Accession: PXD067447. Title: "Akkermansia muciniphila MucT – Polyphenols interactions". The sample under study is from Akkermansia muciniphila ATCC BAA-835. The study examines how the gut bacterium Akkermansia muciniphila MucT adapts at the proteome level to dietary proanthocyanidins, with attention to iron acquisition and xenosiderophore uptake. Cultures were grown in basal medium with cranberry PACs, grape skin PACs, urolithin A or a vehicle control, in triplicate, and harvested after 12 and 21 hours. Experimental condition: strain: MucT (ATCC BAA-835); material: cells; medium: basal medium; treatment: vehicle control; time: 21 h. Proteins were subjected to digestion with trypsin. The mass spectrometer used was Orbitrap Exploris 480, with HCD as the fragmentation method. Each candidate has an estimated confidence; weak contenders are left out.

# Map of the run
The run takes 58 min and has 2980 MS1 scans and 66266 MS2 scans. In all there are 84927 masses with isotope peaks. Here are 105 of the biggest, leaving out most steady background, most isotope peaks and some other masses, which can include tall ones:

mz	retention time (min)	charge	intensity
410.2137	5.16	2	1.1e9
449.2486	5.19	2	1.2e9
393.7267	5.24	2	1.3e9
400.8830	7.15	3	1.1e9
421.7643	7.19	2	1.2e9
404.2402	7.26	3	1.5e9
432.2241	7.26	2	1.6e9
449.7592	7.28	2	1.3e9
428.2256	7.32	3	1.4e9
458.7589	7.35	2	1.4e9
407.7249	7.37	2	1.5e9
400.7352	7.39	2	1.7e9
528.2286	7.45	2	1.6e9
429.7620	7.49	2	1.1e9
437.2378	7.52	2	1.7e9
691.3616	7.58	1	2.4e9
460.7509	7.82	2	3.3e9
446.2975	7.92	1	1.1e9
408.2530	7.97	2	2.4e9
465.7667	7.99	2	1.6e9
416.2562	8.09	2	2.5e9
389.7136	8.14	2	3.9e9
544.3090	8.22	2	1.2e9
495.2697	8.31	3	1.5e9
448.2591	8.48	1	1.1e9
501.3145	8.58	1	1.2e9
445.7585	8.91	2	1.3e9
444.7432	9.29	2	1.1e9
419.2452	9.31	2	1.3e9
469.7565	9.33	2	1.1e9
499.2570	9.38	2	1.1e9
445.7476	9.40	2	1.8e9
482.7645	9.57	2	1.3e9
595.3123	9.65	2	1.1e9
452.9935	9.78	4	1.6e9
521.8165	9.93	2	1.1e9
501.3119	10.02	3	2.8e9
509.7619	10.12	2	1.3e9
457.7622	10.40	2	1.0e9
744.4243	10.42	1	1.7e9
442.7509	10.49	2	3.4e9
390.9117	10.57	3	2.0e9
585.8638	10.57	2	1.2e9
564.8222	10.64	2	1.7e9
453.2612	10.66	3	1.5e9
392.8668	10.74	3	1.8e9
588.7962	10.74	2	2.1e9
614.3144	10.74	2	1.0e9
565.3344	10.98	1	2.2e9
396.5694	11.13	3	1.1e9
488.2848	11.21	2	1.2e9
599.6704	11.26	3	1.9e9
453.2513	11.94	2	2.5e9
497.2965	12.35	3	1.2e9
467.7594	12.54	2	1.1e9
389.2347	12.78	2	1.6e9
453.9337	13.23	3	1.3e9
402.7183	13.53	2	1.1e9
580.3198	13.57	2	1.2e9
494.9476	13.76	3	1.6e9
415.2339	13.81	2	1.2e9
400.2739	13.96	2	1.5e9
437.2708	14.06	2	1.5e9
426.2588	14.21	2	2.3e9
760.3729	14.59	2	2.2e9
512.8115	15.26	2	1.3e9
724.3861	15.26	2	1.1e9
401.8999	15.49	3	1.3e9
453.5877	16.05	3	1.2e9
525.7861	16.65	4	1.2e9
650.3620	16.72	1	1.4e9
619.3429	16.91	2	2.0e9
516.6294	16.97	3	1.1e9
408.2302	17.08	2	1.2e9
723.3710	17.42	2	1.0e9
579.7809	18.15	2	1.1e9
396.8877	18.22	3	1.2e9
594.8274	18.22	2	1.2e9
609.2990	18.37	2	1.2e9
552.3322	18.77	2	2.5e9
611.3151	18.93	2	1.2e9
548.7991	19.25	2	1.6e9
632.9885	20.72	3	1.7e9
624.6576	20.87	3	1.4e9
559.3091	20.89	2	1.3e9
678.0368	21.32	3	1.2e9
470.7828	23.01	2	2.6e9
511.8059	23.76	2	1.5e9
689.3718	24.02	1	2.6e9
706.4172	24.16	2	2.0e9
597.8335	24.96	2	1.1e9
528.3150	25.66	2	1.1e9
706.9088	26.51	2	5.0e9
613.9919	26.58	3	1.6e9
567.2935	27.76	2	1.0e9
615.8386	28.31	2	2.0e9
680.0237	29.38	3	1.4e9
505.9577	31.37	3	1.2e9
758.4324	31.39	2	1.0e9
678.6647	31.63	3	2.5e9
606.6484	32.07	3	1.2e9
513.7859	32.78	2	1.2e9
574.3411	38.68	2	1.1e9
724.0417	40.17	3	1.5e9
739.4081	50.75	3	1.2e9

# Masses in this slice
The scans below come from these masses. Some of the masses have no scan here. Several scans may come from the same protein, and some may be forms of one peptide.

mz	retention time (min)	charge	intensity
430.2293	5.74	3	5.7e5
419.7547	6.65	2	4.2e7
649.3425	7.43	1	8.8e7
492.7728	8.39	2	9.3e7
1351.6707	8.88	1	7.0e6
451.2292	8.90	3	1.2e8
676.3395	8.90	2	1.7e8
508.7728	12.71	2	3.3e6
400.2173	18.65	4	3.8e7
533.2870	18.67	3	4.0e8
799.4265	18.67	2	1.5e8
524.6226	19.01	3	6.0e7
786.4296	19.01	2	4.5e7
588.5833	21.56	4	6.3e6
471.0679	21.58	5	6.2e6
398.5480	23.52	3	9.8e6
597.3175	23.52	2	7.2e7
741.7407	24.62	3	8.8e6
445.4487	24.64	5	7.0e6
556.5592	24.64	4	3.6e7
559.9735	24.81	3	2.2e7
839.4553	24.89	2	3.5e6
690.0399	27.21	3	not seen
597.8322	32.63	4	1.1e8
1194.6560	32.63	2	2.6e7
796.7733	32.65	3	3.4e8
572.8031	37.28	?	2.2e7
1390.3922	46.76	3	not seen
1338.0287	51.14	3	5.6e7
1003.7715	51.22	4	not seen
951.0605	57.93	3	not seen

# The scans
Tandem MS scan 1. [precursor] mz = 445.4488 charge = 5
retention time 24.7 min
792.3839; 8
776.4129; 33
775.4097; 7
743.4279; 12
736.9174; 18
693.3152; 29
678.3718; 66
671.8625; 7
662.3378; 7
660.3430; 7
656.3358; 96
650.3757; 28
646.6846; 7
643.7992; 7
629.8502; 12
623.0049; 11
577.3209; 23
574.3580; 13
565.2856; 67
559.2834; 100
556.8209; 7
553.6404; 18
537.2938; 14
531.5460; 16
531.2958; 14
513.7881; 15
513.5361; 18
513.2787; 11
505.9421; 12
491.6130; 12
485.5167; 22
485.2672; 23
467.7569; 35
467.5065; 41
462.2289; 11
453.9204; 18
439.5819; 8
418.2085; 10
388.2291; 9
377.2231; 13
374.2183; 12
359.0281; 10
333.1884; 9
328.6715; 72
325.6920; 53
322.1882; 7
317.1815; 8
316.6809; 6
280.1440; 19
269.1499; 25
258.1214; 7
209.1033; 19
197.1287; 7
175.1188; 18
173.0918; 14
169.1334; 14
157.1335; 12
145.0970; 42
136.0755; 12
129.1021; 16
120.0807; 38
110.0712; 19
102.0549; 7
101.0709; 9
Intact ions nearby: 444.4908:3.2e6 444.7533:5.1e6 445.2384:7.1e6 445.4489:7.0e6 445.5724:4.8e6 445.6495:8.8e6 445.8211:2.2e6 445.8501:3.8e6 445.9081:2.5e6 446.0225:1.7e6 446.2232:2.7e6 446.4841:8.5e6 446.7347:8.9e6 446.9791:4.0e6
Peptide call: TAIAHAWLTEGSGRITINRR
Probability correct: 0.99
Peak annotations:
* 102.05 = imm(E)
* 110.07 = imm(H)
* 145.10 = a2
* 173.09 = b2
* 175.12 = y1
* 377.22 = y10(3+)
* 453.92 = y12(3+)
* 491.61 = y13(3+)
* 553.64 = y14(3+)
* 556.82 = y10-NH3(2+)
* 577.32 = y15(3+)
* 623.00 = y16(3+)
* 629.85 = y11(2+)
* 646.68 = y17(3+)
* 671.86 = y12-NH3(2+)
* 736.92 = y13(2+)
Further peaks fit a co-eluting peptide: FRNFLPPESAR, charge 3, m/z 445.24; its peaks: y3 333.19, y4 462.23, y5 559.28, b4 565.29, y6 656.34, b5 678.37

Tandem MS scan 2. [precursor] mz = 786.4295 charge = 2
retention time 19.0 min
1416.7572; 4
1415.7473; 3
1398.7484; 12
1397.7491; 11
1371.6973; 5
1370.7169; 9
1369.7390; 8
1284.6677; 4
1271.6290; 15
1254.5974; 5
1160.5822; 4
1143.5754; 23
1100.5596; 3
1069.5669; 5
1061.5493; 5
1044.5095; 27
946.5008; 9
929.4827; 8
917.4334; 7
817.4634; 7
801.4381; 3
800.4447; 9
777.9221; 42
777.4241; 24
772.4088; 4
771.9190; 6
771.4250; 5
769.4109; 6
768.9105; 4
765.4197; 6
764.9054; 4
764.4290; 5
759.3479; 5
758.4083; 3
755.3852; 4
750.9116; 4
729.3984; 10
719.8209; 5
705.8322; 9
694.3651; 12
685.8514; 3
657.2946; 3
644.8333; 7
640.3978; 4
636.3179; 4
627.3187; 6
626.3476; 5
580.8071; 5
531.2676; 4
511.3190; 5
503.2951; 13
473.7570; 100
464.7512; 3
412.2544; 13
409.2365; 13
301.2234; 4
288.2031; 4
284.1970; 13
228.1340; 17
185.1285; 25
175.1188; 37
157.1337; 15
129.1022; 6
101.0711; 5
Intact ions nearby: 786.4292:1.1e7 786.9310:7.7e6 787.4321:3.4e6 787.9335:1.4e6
Peptide call: ALVQVDEASRSQLR
Probability correct: 0.99
Peak annotations:
* 101.07 = imm(Q)
* 157.13 = a2
* 175.12 = y1
* 185.13 = b2
* 228.13 = internal VQ
* 284.20 = b3
* 288.20 = y2
* 409.24 = y7(2+)
* 412.25 = b4
* 464.75 = y8-H2O(2+)
* 473.76 = y8(2+)
* 503.30 = y4
* 511.32 = b5
* 531.27 = y9(2+)
* 580.81 = y10(2+)
* 626.35 = b6
* 636.32 = y11-NH3(2+)
* 644.83 = y11(2+)
* 685.85 = y12-NH3(2+)
* 694.37 = y12(2+)
* 729.40 = y6-NH3
* 750.91 = y13(2+)
* 755.39 = b7
* 777.42 = precursor-H2O(2+)
* 777.92 = precursor-NH3(2+)
* 800.44 = y7-NH3
* 817.46 = y7
* 929.48 = y8-NH3
* 946.50 = y8
* 1044.51 = y9-NH3
* 1061.55 = y9
* 1069.57 = b10
* 1143.58 = y10-NH3
* 1160.58 = y10
* 1271.63 = y11-NH3
* 1284.67 = b12
* 1369.74 = y12-H2O
* 1370.72 = y12-NH3
* 1397.75 = b13
* 1398.75 = b13 isotope

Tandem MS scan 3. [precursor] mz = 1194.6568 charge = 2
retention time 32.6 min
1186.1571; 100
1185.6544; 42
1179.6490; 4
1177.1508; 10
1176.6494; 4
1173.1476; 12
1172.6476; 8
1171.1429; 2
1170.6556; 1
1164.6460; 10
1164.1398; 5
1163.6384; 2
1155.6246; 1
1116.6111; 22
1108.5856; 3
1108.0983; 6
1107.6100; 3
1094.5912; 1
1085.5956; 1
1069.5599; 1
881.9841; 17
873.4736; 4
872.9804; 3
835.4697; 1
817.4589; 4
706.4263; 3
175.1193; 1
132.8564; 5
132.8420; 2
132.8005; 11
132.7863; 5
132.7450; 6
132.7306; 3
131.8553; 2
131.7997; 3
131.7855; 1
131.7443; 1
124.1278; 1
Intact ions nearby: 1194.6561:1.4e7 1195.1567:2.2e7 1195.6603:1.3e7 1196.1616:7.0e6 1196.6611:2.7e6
Compared with scan 2, this peptide measures about 816.45 Da heavier. The peaks in common include that scan's b10 and y1. Moved by the same mass, divided by the ion's charge: scan 2's y7(2+) to 817.46 (y14(2+) here), y8(2+) to 881.98 (y15(2+) here).
Peptide call: ALVQVDEASRSQLREFGLLTR
Probability correct: 0.90
Peak annotations:
* 175.12 = y1
* 706.43 = y6
* 817.46 = y14(2+)
* 835.47 = y7
* 872.98 = y15-H2O(2+)
* 873.47 = y15-NH3(2+)
* 881.98 = y15(2+)
* 1069.56 = b10
* 1107.61 = b20(2+)
* 1185.65 = precursor-H2O(2+)
* 1186.16 = precursor-H2O(2+) isotope

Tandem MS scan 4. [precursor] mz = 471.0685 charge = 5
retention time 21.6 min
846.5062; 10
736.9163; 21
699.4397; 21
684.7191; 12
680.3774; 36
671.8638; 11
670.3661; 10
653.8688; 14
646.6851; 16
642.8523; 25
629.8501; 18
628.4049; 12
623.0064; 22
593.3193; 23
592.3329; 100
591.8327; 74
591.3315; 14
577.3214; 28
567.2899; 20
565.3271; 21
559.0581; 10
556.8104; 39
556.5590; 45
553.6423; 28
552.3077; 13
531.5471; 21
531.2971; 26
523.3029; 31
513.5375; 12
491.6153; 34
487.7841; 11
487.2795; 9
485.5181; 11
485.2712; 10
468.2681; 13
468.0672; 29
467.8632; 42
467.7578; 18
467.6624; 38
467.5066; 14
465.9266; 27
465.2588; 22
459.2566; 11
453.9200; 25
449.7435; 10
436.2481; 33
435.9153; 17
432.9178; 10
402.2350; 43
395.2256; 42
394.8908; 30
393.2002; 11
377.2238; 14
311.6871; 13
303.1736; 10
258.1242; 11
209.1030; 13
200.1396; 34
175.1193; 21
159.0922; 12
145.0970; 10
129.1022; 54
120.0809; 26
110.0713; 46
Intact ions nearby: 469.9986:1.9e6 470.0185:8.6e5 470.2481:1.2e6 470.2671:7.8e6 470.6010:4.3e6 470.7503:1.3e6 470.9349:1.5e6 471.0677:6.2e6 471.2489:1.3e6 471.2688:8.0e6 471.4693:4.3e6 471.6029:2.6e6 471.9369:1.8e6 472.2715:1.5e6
Against scan 1, this peptide measures about 128.10 Da heavier. Shared peaks include scan 1's y11(2+), y12(3+), y13(2+), y13(3+), y14(3+), y15(3+), y16(3+) and y17(3+).
Peptide call: KTAIAHAWLTEGSGRITINRR
Probability correct: 0.90
Peak annotations:
* 110.07 = imm(H)
* 159.09 = imm(W)
* 175.12 = y1
* 303.17 = b6-NH3(2+)
* 311.69 = b6(2+)
* 377.22 = y10(3+)
* 453.92 = y12(3+)
* 467.66 = precursor-NH3(5+)
* 467.86 = precursor-NH3(5+) isotope
* 468.07 = precursor-NH3(5+) 2nd isotope
* 468.27 = precursor-NH3(5+) 3rd isotope
* 487.78 = b9-H2O(2+)
* 491.62 = y13(3+)
* 553.64 = y14(3+)
* 565.33 = y10(2+)
* 577.32 = y15(3+)
* 623.01 = y16(3+)
* 629.85 = y11(2+)
* 646.69 = y17(3+)
* 671.86 = y12-NH3(2+)
* 680.38 = y12(2+)
* 736.92 = y13(2+)
Further peaks fit a co-eluting peptide: KVSDHFAIIPTGK, charge 3, m/z 471.60; its peaks: y4 402.24, b5 567.29, y6 628.40, y7 699.44, y8 846.51

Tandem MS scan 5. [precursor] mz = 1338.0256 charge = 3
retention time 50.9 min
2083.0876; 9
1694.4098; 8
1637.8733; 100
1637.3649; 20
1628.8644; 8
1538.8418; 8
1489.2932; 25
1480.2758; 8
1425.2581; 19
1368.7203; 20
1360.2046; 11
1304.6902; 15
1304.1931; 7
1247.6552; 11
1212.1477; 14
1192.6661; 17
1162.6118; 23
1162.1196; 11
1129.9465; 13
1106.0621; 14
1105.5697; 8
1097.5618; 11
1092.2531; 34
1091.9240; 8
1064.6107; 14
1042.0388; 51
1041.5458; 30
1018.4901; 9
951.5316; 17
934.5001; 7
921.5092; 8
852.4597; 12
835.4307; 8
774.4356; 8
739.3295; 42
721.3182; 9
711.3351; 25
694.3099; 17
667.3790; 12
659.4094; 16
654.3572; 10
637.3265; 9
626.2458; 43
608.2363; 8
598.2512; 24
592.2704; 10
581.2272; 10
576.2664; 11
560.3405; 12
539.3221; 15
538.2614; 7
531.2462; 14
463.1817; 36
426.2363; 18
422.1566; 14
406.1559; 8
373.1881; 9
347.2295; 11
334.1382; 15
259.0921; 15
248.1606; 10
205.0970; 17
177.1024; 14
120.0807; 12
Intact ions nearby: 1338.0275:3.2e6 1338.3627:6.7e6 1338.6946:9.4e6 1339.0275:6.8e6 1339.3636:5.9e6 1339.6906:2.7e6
Peptide call: GFEEYLPTVQLQNAVLQPFQVTNTMNKFDVNVVTK
Probability correct: 0.90
Peak annotations:
* 120.08 = imm(F)
* 177.10 = a2
* 205.10 = b2
* 248.16 = y2
* 334.14 = b3
* 347.23 = y3
* 373.19 = internal QPF
* 422.16 = internal EEY
* 426.24 = internal PTVQ
* 463.18 = b4
* 539.32 = internal PTVQL
* 560.34 = y5
* 598.25 = a5
* 608.24 = b5-H2O
* 626.25 = b5
* 659.41 = y6
* 667.38 = internal PTVQLQ
* 711.34 = a6
* 721.32 = b6-H2O
* 739.33 = b6
* 774.44 = y7
* 921.51 = y8
* 1018.49 = b9-H2O
* 1041.55 = y18(2+)
* 1042.04 = y18(2+) isotope
* 1105.57 = y19(2+)
* 1106.06 = y19(2+) isotope
* 1162.12 = y20(2+)
* 1162.61 = y20(2+) isotope
* 1304.19 = y23(2+)
* 1304.69 = y23(2+) isotope
* 1480.28 = y26-NH3(2+)
* 1628.86 = y29-NH3(2+)
* 1637.36 = y29(2+)

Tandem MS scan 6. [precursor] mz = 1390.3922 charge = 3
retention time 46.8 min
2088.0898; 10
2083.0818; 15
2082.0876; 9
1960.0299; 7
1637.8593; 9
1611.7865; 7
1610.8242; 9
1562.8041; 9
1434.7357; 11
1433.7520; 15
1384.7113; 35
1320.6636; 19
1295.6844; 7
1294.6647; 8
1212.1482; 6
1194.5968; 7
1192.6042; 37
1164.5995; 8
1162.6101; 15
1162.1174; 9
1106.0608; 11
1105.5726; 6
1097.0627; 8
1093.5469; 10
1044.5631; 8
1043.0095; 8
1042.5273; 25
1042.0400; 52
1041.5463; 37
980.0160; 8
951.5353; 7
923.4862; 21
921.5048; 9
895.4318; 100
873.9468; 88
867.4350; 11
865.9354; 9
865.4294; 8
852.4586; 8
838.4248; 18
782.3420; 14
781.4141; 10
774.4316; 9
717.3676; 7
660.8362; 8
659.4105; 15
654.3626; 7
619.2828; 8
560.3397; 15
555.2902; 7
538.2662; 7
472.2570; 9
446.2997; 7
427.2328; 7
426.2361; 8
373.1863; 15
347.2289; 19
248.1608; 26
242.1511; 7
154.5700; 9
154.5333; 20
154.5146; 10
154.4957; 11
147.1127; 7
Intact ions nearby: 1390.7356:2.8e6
Relative to scan 5, the neutral mass is about 157.10 Da heavier. The peaks in common include that scan's y2, y3, y5, y6, y7, y8 and y18(2+).
Peptide call: RGFEEYLPTVQLQNAVLQ[Deamidated]PFQVTNTMNKFDVNVVTK
Probability correct: 0.55
Other contenders: RGFEEYLPTVQLQNAVLQPFQVTNTMNKFDVNVVTK isolated at M+1 (confidence 0.20); RGFEEYLPTVQLQNAVLQPFQ[Deamidated]VTNTMNKFDVNVVTK (confidence 0.10); RGFEEYLPTVQLQNAVLQPFQVTNTMN[Deamidated]KFDVNVVTK (confidence 0.05)
Peak annotations under the best match:
* 147.11 = y1
* 242.15 = internal QL
* 248.16 = y2
* 347.23 = y3
* 373.19 = internal PFQ
* 426.24 = internal PTVQ
* 427.23 = internal LQNA
* 446.30 = y4
* 472.26 = internal PFQV
* 538.27 = b9-H2O(2+)
* 560.34 = y5
* 619.28 = b5
* 659.41 = y6
* 660.84 = b11(2+)
* 717.37 = b12(2+)
* 774.43 = y7
* 781.41 = b13(2+)
* 782.34 = b6
* 838.42 = b14(2+)
* 865.43 = b15-NH3(2+)
* 865.94 = b15-NH3(2+) isotope
* 867.44 = a7
* 873.95 = b15(2+)
* 895.43 = b7
* 921.50 = y8
* 923.49 = b16(2+)
* 980.02 = b17(2+)
* 1041.55 = y18(2+)
* 1042.04 = y18(2+) isotope
* 1093.55 = b9
* 1097.06 = y19-H2O(2+)
* 1106.06 = y19(2+)
* 1162.61 = y20(2+)
* 1164.60 = a10
* 1192.60 = b10
* 1212.15 = y21(2+)
* 1294.66 = y11
* 1295.68 = y23-H2O(2+)
* 1320.66 = b11
* 1384.71 = precursor-NH3(3+)
* 1433.75 = b12
* 1610.82 = y14
* 1637.86 = y29(2+)
* 2082.09 = y18
* 2083.08 = y18 isotope
* 2088.09 = b18

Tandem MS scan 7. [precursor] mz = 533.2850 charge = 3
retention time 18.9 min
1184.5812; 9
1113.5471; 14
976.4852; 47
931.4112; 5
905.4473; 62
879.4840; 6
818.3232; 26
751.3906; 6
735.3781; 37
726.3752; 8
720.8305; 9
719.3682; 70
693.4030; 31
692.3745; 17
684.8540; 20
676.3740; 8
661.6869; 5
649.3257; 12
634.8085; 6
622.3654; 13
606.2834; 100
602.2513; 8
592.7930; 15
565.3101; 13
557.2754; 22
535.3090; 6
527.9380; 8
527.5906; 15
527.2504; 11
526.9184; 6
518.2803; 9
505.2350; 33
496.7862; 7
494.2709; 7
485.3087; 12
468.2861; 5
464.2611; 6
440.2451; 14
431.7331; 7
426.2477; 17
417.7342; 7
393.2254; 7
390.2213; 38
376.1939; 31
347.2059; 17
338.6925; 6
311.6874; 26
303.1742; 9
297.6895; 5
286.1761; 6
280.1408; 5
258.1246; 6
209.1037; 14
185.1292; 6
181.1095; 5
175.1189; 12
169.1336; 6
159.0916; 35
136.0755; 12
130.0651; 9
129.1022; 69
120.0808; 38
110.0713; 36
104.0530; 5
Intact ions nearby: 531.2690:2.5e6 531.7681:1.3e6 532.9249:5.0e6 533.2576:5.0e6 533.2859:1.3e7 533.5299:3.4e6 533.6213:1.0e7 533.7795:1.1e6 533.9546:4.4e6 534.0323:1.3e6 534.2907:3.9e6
Peptide call: KTAIAHAWLTEGSGR
Probability correct: 0.99
Peak annotations:
* 110.07 = imm(H)
* 159.09 = imm(W)
* 175.12 = y1
* 181.11 = internal AH-CO
* 185.13 = internal AI
* 209.10 = internal AH
* 258.12 = internal AW
* 280.14 = internal AHA
* 286.18 = internal TAI
* 303.17 = b6-NH3(2+)
* 311.69 = b6(2+)
* 338.69 = b7-NH3(2+)
* 347.21 = b7(2+)
* 376.19 = y4
* 393.23 = internal AIAH
* 431.73 = b8-NH3(2+)
* 440.25 = b8(2+)
* 468.29 = b5-NH3
* 485.31 = b5
* 496.79 = b9(2+)
* 505.24 = y5
* 557.28 = y10(2+)
* 592.79 = y11(2+)
* 606.28 = y6
* 622.37 = b6
* 676.37 = b7-NH3
* 684.85 = y13(2+)
* 693.40 = b7
* 719.37 = y7
* 726.38 = y14-H2O(2+)
* 735.38 = y14(2+)
* 879.48 = b8
* 905.45 = y8
* 976.49 = y9
* 1113.55 = y10
* 1184.58 = y11
Further peaks fit a co-eluting peptide: RGDSGETDLMFGRR, charge 3, m/z 532.92; its peaks: y4 535.31, b6 602.25, b8 818.32, b9 931.41

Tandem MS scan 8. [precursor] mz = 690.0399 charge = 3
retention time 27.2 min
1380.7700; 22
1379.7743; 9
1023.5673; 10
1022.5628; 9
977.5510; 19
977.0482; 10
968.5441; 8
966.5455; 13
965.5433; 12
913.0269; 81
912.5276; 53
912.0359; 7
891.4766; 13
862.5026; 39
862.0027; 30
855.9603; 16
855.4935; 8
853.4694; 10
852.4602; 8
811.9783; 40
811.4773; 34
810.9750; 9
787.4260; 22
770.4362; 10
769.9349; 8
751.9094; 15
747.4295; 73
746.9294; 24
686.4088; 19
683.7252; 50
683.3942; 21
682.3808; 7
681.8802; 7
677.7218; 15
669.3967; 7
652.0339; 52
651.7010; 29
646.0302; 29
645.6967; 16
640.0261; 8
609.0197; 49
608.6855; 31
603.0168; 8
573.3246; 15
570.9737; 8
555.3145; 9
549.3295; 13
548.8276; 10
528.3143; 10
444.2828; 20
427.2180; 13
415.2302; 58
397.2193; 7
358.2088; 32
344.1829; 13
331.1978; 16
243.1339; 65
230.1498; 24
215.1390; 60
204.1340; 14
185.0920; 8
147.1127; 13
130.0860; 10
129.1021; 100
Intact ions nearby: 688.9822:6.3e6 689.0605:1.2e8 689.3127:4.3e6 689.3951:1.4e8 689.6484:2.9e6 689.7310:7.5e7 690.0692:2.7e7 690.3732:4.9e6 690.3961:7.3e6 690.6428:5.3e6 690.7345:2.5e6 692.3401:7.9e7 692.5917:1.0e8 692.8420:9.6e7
Peptide call: TAIAHAWLTEGSGRITINR isolated at M+1
Probability correct: 0.60
Peak annotations:
* 751.91 = y13(2+)
* 787.43 = y14(2+)
* 811.48 = y7-H2O
* 855.96 = y15(2+)
* 891.48 = y16(2+)

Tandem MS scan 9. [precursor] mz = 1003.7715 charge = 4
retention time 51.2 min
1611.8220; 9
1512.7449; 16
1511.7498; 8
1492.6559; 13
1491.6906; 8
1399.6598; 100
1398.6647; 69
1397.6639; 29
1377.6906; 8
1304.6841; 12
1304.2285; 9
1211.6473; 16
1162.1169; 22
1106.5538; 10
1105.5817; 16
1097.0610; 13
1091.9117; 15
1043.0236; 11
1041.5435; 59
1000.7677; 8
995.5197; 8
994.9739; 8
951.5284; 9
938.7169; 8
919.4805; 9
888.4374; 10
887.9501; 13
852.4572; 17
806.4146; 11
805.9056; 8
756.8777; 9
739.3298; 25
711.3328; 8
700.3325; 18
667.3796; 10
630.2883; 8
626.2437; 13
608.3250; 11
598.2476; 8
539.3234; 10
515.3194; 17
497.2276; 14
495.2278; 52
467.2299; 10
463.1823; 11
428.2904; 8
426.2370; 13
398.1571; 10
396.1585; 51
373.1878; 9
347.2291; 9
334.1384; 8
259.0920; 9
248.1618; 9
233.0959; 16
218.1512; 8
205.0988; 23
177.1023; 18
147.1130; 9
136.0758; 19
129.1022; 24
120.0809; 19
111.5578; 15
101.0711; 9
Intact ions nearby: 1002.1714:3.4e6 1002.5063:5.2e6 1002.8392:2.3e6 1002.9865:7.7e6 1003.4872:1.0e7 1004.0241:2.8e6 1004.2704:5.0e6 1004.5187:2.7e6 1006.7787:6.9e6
The same neutral mass as scan 5, in a different charge state and at about the same time. Recurring here: scan 5's b4, b5, b6, y2, y3, y18(2+), y19(2+) and y20(2+).
Peptide call: GFEEYLPTVQLQNAVLQPFQVTNTMNKFDVNVVTK
Probability correct: 0.90
Peak annotations:
* 101.07 = imm(Q)
* 120.08 = imm(F)
* 129.10 = y1-H2O
* 136.08 = imm(Y)
* 147.11 = y1
* 177.10 = a2
* 205.10 = b2
* 248.16 = y2
* 334.14 = b3
* 347.23 = y3
* 373.19 = internal QPF
* 426.24 = internal PTVQ
* 428.29 = y4-H2O
* 463.18 = b4
* 539.32 = internal PTVQL
* 598.25 = a5
* 626.24 = b5
* 667.38 = internal PTVQLQ
* 711.33 = a6
* 739.33 = b6
* 805.91 = y14(2+)
* 806.41 = y14(2+) isotope
* 919.48 = y16(2+)
* 1041.54 = y18(2+)
* 1091.91 = y29(3+)
* 1097.06 = y19-NH3(2+)
* 1105.58 = y19(2+)
* 1162.12 = y20(2+)
* 1211.65 = y21(2+)

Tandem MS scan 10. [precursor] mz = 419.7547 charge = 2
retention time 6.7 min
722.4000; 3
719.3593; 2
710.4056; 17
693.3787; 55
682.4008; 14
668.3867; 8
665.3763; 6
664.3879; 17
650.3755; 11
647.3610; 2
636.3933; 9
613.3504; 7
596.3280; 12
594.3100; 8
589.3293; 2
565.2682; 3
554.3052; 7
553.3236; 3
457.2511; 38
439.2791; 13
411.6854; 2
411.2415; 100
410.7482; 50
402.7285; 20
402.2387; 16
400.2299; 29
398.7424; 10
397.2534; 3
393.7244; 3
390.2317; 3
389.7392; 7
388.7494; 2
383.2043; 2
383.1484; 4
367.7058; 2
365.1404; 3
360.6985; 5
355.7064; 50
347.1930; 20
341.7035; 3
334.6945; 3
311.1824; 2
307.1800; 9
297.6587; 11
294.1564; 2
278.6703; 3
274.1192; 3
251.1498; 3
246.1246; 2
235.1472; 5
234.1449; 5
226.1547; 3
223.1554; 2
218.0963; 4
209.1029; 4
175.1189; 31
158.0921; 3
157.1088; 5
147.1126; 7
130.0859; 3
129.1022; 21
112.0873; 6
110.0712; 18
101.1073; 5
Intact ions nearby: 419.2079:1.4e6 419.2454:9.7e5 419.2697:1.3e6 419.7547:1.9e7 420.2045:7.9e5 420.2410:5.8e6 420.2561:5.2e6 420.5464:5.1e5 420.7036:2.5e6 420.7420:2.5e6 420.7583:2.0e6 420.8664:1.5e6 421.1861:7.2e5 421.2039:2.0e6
Peptide call: KPGRPGAR
Probability correct: 0.99
Peak annotations:
* 101.11 = a1
* 112.09 = imm(R-NH3)
* 157.11 = y1-H2O
* 158.09 = y1-NH3
* 175.12 = y1
* 226.15 = b2
* 278.67 = y5(2+)
* 307.18 = y6(2+)
* 311.18 = internal PGR
* 347.19 = y7-NH3(2+)
* 355.71 = y7(2+)
* 383.20 = y4-NH3
* 400.23 = y4
* 410.75 = precursor-H2O(2+)
* 411.24 = precursor-NH3(2+)
* 439.28 = b4
* 596.33 = y6-NH3
* 613.35 = y6
* 636.39 = a7
* 647.36 = b7-NH3
* 664.39 = b7
* 693.38 = y7-NH3
* 710.41 = y7

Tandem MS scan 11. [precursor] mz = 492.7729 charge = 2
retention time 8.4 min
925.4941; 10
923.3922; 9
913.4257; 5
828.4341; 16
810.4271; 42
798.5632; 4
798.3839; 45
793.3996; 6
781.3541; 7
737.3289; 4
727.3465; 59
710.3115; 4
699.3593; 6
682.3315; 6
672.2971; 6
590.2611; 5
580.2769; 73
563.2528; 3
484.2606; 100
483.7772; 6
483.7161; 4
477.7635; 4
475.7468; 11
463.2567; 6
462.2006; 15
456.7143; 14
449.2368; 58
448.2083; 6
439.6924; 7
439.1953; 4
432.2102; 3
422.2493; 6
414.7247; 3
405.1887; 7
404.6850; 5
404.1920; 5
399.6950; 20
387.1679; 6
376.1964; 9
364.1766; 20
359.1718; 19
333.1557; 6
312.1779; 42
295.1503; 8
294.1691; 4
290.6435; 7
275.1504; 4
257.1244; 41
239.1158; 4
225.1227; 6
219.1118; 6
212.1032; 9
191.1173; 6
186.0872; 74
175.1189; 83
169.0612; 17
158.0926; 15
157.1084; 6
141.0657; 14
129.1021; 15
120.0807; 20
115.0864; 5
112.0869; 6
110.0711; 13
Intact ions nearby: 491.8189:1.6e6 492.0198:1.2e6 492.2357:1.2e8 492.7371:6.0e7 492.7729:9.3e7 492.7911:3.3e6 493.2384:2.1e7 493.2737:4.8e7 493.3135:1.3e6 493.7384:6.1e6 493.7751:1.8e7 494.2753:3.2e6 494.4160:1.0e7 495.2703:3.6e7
Peptide call: RYQFSKR
Probability correct: 0.70
Peak annotations:
* 112.09 = imm(R-NH3)
* 120.08 = imm(F)
* 157.11 = y1-H2O
* 158.09 = y1-NH3
* 175.12 = y1
* 333.16 = b5-NH3(2+)
* 414.72 = y6(2+)
* 439.20 = internal YQF
* 484.26 = precursor-NH3(2+)
* 682.33 = b5
* 793.40 = b6-NH3
* 810.43 = b6
* 828.43 = y6
Further peaks fit a co-eluting peptide: ANAFMHHR, charge 2, m/z 492.24; its peaks: b2 186.09, b3 257.12, y2 312.18, b4 404.19, y3 449.24, y4 580.28, b6 672.30, y5 727.35, y6 798.38

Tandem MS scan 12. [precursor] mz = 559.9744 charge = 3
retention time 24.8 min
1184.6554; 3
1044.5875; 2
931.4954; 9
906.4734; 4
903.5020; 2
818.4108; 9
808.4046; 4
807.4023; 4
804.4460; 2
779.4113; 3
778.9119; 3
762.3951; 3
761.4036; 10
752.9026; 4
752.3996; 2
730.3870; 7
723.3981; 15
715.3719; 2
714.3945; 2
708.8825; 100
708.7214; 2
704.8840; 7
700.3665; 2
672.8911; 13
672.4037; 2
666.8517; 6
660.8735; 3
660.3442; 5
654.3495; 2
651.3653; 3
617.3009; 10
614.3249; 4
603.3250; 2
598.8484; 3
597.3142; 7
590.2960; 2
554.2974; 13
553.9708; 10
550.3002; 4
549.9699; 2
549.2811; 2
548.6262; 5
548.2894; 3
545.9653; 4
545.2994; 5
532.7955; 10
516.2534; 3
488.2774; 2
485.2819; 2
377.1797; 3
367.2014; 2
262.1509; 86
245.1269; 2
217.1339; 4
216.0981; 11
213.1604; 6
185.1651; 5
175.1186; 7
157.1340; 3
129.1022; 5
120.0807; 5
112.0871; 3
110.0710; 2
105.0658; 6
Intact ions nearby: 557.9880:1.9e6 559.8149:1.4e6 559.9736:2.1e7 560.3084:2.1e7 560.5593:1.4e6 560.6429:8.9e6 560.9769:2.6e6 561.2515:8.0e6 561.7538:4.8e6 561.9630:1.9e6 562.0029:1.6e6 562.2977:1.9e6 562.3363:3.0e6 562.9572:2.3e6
Peptide call: SQLREFGLLTRDSR
Probability correct: 0.99
Peak annotations:
* 112.09 = imm(R-NH3)
* 120.08 = imm(F)
* 175.12 = y1
* 216.10 = b2
* 245.13 = y2-NH3
* 262.15 = y2
* 377.18 = y3
* 485.28 = b4
* 488.28 = y12(3+)
* 516.25 = y4-NH3
* 532.80 = y9(2+)
* 553.97 = precursor-H2O(3+)
* 554.30 = precursor-NH3(3+)
* 597.31 = y10(2+)
* 614.32 = b5
* 617.30 = y5-NH3
* 651.37 = b11(2+)
* 666.85 = y11-NH3(2+)
* 700.37 = b12-NH3(2+)
* 708.88 = b12(2+)
* 723.40 = y12-NH3(2+)
* 730.39 = y6-NH3
* 752.40 = b13(2+)
* 761.40 = b6
* 818.41 = b7
* 903.50 = a8
* 931.50 = b8
* 1044.59 = b9

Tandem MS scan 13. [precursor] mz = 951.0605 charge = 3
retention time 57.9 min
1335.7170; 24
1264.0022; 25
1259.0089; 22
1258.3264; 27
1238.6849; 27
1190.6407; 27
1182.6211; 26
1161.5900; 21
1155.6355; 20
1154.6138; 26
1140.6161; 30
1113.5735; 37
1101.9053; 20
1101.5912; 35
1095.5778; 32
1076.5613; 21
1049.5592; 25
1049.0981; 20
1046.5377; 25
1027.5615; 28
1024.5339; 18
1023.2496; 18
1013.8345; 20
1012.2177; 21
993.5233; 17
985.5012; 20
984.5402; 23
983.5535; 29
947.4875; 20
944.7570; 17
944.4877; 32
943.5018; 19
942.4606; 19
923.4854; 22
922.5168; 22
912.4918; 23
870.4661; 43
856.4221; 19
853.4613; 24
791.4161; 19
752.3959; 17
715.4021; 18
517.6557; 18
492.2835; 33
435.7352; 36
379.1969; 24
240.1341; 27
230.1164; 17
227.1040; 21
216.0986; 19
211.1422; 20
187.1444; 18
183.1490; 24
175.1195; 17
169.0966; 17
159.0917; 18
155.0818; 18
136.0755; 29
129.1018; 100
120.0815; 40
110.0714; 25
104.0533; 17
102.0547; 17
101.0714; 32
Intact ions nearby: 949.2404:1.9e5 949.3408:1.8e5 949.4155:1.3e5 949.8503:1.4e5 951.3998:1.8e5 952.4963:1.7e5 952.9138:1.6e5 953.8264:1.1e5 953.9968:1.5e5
Peptide call: no reliable match

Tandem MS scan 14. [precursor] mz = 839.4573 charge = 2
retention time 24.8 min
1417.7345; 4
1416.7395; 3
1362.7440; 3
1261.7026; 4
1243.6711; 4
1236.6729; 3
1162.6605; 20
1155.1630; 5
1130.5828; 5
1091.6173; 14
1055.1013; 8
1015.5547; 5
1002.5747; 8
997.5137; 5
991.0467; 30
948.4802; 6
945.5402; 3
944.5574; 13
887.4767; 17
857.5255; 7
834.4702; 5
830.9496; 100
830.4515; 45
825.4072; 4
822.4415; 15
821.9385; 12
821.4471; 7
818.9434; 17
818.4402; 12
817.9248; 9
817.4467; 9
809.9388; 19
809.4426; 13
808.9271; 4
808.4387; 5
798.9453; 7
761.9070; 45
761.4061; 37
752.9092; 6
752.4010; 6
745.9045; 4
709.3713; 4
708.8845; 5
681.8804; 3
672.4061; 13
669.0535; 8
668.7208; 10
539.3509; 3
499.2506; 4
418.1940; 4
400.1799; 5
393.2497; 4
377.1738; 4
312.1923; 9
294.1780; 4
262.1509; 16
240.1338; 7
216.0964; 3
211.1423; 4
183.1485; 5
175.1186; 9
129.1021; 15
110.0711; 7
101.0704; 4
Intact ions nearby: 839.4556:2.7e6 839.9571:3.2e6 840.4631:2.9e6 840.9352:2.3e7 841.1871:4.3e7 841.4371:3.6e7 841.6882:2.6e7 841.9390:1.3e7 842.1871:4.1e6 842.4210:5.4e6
The same neutral mass as scan 12, in a different charge state and at about the same time. Shared peaks include scan 12's b2, b6, b12(2+), b13(2+), y1, y2 and y3.
Peptide call: SQLREFGLLTRDSR
Probability correct: 0.90
Peak annotations:
* 101.07 = imm(Q)
* 175.12 = y1
* 216.10 = b2
* 262.15 = y2
* 377.17 = y3
* 708.88 = b12(2+)
* 752.40 = b13(2+)
* 752.91 = b13(2+) isotope
* 761.41 = b6
* 830.45 = precursor-H2O(2+)
* 830.95 = precursor-NH3(2+)
* 1416.74 = b12
* 1417.73 = b12 isotope

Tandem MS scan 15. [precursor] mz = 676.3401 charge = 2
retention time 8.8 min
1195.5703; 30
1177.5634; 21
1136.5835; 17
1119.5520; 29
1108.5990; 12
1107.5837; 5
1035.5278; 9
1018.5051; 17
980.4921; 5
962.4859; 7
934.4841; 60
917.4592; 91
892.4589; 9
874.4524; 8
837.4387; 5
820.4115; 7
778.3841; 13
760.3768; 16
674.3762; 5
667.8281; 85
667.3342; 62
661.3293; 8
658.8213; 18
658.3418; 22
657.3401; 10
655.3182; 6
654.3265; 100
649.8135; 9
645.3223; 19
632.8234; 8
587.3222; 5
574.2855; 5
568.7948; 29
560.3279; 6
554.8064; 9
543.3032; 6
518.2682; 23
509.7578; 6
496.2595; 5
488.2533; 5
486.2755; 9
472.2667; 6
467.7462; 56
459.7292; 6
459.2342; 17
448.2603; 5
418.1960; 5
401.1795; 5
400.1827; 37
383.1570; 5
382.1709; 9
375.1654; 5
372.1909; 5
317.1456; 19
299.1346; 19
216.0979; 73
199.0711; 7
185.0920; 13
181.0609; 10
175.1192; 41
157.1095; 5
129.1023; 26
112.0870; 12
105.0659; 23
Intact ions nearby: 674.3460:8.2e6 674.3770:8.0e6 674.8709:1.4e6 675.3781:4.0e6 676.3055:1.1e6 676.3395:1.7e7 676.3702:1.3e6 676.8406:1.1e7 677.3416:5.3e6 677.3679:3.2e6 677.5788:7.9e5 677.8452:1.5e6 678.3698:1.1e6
Peptide call: SQTTPYNATGRR
Probability correct: 0.99
Peak annotations:
* 112.09 = imm(R-NH3)
* 157.11 = y1-H2O
* 175.12 = y1
* 199.07 = b2-NH3
* 216.10 = b2
* 299.13 = b3-H2O
* 317.15 = b3
* 375.17 = internal PYN
* 400.18 = b4-H2O
* 418.20 = b4
* 459.23 = y8-NH3(2+)
* 467.75 = y8(2+)
* 472.27 = y4-NH3
* 509.76 = y9-NH3(2+)
* 518.27 = y9(2+)
* 543.30 = y5-NH3
* 560.33 = y5
* 568.79 = y10(2+)
* 632.82 = y11(2+)
* 657.34 = y6-NH3
* 667.33 = precursor-H2O(2+)
* 667.83 = precursor-NH3(2+)
* 674.38 = y6
* 820.41 = y7-NH3
* 837.44 = y7
* 917.46 = y8-NH3
* 934.48 = y8
* 1018.51 = y9-NH3
* 1035.53 = y9
* 1119.55 = y10-NH3
* 1136.58 = y10
* 1177.56 = b11

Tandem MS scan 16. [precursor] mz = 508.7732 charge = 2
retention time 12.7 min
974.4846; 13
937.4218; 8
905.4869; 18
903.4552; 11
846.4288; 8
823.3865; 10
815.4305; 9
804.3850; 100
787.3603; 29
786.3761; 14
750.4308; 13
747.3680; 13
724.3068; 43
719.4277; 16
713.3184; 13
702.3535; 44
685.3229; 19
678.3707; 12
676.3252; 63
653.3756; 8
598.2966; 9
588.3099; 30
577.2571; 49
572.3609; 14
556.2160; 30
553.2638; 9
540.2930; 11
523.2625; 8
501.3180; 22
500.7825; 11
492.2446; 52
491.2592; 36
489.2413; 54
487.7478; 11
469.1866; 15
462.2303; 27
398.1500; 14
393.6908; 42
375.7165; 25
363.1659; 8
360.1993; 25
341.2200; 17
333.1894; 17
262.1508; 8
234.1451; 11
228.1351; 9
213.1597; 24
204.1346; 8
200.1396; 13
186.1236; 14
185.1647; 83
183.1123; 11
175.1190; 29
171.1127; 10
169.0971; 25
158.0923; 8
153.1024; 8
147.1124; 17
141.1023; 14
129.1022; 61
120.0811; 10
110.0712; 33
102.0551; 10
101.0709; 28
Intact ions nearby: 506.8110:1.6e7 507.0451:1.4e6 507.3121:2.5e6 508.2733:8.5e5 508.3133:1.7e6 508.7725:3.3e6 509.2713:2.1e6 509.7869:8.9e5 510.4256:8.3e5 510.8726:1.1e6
Peptide call: LVQVDEASR
Probability correct: 0.99
Peak annotations:
* 101.07 = imm(Q)
* 102.06 = imm(E)
* 158.09 = y1-NH3
* 175.12 = y1
* 185.16 = a2
* 213.16 = b2
* 262.15 = y2
* 333.19 = y3
* 341.22 = b3
* 393.69 = y7-H2O(2+)
* 462.23 = y4
* 577.26 = y5
* 676.33 = y6
* 786.38 = y7-H2O
* 787.36 = y7-NH3
* 804.39 = y7
* 903.46 = y8

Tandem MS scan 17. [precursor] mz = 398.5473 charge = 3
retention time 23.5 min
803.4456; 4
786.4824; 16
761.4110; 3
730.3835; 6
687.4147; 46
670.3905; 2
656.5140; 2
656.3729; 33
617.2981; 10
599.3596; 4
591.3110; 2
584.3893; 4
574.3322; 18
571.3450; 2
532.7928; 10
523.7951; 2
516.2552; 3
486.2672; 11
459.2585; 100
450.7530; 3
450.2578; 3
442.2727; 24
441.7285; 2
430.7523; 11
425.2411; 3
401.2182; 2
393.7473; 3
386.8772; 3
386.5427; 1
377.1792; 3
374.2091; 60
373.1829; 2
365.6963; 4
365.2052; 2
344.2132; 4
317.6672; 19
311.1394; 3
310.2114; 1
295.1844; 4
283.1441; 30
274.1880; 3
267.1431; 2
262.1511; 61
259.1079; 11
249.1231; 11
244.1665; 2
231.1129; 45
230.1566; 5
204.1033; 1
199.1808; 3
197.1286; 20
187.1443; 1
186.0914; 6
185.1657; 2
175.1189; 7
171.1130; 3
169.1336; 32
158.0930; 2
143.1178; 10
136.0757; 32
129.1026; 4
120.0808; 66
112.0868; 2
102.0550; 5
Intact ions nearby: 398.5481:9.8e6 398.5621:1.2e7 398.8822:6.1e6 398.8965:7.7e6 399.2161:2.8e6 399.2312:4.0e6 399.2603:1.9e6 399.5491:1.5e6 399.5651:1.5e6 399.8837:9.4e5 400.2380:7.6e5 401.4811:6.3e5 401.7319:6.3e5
Relative to scan 14, the neutral mass is about 484.28 Da lighter. Shared peaks include that scan's y1, y2 and y3.
Peptide call: EFGLLTRDSR
Probability correct: 0.99
Peak annotations:
* 102.06 = a1
* 112.09 = imm(R-NH3)
* 120.08 = imm(F)
* 143.12 = internal GL-CO
* 158.09 = y1-NH3
* 171.11 = internal GL
* 175.12 = y1
* 249.12 = a2
* 259.11 = b2-H2O
* 262.15 = y2
* 267.14 = y4(2+)
* 317.67 = y5(2+)
* 365.21 = y6-H2O(2+)
* 365.70 = y6-NH3(2+)
* 373.18 = internal TRD
* 374.21 = y6(2+)
* 377.18 = y3
* 430.75 = y7(2+)
* 450.26 = y8-H2O(2+)
* 450.75 = y8-NH3(2+)
* 459.26 = y8(2+)
* 486.27 = internal LTRD
* 516.26 = y4-NH3
* 523.80 = y9-H2O(2+)
* 532.79 = y9(2+)
* 617.30 = y5-NH3
* 730.38 = y6-NH3

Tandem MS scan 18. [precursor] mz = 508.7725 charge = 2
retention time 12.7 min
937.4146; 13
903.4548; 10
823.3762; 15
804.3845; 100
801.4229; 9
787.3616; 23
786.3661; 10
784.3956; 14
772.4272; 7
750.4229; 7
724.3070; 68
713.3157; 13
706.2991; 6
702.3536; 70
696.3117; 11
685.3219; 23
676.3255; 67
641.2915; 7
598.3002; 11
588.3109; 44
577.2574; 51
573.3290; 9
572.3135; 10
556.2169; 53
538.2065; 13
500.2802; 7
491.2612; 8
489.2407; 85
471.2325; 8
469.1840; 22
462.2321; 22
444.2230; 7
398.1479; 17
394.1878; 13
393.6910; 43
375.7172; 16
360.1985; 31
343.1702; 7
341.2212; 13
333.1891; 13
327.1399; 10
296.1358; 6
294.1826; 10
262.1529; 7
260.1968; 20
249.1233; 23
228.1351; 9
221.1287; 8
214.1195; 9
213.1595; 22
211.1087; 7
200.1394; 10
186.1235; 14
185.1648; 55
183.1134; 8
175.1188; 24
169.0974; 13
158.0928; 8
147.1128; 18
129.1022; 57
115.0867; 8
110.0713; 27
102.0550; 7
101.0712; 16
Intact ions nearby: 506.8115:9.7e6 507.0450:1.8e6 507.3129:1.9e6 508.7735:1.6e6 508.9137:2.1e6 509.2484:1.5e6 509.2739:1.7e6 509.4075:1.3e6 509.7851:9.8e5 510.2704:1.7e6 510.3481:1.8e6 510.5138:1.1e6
The same precursor as scan 16 and at about the same time. Shared peaks include scan 16's y1, y2, y3, y4, y5, y6, y7 and y8.
Peptide call: LVQVDEASR
Probability correct: 0.99
Peak annotations:
* 101.07 = imm(Q)
* 102.06 = imm(E)
* 158.09 = y1-NH3
* 175.12 = y1
* 185.16 = a2
* 213.16 = b2
* 262.15 = y2
* 333.19 = y3
* 341.22 = b3
* 393.69 = y7-H2O(2+)
* 394.19 = y7-NH3(2+)
* 444.22 = y4-H2O
* 462.23 = y4
* 577.26 = y5
* 676.33 = y6
* 786.37 = y7-H2O
* 787.36 = y7-NH3
* 804.38 = y7
* 903.45 = y8

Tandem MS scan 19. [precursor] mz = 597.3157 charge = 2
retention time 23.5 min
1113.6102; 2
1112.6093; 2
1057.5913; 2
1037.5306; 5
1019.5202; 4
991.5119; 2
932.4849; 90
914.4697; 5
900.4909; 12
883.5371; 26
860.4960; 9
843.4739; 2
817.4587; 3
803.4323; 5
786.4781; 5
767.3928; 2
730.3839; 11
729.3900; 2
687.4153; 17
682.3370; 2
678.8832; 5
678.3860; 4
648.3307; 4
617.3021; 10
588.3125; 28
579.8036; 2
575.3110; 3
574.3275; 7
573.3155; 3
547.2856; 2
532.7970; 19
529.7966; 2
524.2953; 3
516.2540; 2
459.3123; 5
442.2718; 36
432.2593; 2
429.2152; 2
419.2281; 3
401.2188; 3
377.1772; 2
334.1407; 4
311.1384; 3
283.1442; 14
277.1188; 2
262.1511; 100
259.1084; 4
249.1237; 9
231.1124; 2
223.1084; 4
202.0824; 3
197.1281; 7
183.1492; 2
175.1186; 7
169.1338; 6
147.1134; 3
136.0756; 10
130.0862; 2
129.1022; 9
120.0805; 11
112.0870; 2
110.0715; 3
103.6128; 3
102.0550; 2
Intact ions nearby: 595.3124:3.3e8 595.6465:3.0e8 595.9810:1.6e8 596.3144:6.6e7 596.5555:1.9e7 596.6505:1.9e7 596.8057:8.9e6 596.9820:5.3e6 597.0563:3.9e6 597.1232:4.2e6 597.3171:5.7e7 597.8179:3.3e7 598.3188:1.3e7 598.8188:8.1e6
The same neutral mass as scan 17, at another charge and at about the same time. Shared peaks include scan 17's y1, y2, y3 and y9(2+).
Peptide call: EFGLLTRDSR
Probability correct: 0.99
Peak annotations:
* 102.06 = a1
* 112.09 = imm(R-NH3)
* 120.08 = imm(F)
* 175.12 = y1
* 249.12 = a2
* 259.11 = b2-H2O
* 262.15 = y2
* 277.12 = b2
* 334.14 = b3
* 377.18 = y3
* 429.22 = b4-H2O
* 516.25 = y4-NH3
* 532.80 = y9(2+)
* 588.31 = precursor-H2O(2+)
* 617.30 = y5-NH3
* 730.38 = y6-NH3
* 817.46 = b7
* 843.47 = y7-NH3
* 860.50 = y7
* 900.49 = y8-NH3
* 914.47 = b8-H2O
* 932.48 = b8
* 1019.52 = b9

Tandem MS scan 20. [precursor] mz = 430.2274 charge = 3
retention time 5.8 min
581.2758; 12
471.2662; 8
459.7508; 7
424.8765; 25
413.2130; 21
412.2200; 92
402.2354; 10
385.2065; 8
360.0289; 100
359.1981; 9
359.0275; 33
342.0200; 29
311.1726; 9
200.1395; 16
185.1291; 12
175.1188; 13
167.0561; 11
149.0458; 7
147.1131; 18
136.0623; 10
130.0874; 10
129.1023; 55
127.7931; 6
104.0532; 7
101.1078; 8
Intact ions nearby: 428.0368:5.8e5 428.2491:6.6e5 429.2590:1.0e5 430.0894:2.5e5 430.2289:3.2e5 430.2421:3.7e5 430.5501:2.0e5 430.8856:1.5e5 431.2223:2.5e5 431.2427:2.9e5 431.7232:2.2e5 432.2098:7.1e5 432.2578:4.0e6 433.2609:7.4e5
Peptide call: none found

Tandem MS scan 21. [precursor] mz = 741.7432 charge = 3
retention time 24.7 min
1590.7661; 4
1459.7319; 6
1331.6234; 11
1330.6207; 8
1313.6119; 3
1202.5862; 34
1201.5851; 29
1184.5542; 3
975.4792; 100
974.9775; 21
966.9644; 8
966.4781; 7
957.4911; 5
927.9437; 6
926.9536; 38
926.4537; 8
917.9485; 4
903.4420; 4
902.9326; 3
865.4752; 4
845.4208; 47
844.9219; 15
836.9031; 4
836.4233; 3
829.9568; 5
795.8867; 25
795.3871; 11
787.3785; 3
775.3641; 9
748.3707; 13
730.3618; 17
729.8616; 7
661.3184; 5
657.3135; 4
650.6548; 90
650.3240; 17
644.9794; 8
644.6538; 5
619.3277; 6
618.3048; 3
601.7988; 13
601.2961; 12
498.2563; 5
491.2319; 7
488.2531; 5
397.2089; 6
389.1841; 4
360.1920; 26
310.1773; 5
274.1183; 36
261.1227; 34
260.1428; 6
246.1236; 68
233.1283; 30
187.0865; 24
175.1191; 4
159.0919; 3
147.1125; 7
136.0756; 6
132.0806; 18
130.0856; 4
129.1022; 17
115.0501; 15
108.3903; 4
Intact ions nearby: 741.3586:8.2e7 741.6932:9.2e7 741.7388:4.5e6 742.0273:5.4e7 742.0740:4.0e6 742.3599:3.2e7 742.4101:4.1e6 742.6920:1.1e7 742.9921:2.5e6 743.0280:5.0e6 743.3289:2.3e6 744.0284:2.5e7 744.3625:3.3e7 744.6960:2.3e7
Peptide call: TAIAHAWLTEGSGRITINRR
Probability correct: 0.60
Peak annotations:
* 159.09 = imm(W)
* 175.12 = y1
* 829.96 = y14(2+)
* 865.48 = y15(2+)
Further peaks fit a co-eluting peptide: SWPYVMKEPSNKNYTSYK, charge 3, m/z 741.36; its peaks: y1 147.11, b2 274.12, y2 310.18, y3 397.21, y4 498.26, y5 661.32, y6 775.36, y10 1201.59, y11 1330.62

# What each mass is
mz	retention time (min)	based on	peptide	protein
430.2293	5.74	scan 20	unlabelled	-
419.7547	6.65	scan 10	KPGRPGAR	rpsI
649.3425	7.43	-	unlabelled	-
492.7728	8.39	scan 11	RYQFSKR (uncertain)	rpsI, if the peptide is right
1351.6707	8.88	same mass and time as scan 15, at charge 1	SQTTPYNATGRR	rpsI
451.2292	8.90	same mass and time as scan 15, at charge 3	SQTTPYNATGRR	rpsI
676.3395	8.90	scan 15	SQTTPYNATGRR	rpsI
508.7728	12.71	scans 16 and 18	LVQVDEASR	rpsI
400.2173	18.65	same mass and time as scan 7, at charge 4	KTAIAHAWLTEGSGR	rpsI
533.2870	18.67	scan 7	KTAIAHAWLTEGSGR	rpsI
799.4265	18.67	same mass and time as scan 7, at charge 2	KTAIAHAWLTEGSGR	rpsI
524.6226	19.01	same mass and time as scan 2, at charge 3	ALVQVDEASRSQLR	rpsI
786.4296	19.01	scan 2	ALVQVDEASRSQLR	rpsI
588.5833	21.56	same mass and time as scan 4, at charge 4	KTAIAHAWLTEGSGRITINRR	rpsI
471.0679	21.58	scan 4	KTAIAHAWLTEGSGRITINRR	rpsI
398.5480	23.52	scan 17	EFGLLTRDSR	rpsI
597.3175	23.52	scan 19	EFGLLTRDSR	rpsI
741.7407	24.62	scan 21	TAIAHAWLTEGSGRITINRR (uncertain)	rpsI, if the peptide is right
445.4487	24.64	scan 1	TAIAHAWLTEGSGRITINRR	rpsI
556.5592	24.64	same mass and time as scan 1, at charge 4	TAIAHAWLTEGSGRITINRR	rpsI
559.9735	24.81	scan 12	SQLREFGLLTRDSR	rpsI
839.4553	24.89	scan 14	SQLREFGLLTRDSR	rpsI
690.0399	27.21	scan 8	TAIAHAWLTEGSGRITINR isolated at M+1 (uncertain)	rpsI, if the peptide is right
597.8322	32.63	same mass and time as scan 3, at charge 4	ALVQVDEASRSQLREFGLLTR	rpsI
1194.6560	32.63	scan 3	ALVQVDEASRSQLREFGLLTR	rpsI
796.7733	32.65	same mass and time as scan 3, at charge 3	ALVQVDEASRSQLREFGLLTR	rpsI
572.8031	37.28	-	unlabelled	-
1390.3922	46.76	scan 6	RGFEEYLPTVQLQNAVLQ[Deamidated]PFQVTNTMNKFDVNVVTK (modification uncertain)	rpsI
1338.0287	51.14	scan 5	GFEEYLPTVQLQNAVLQPFQVTNTMNKFDVNVVTK	rpsI
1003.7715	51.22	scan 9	GFEEYLPTVQLQNAVLQPFQVTNTMNKFDVNVVTK	rpsI
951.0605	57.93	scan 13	unlabelled	-

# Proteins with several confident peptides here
- Scans 1, 2, 3, 4, 5, 6, 7, 9, 10, 12, 14, 15, 16, 17, 18 and 19: 12 peptides of Small ribosomal subunit protein uS9 (rpsI, B2URH5). These scans cover residues 2-69, 87-110 and 116-123 of its 131 residues. Scans 8, 11 and 21 may belong here too.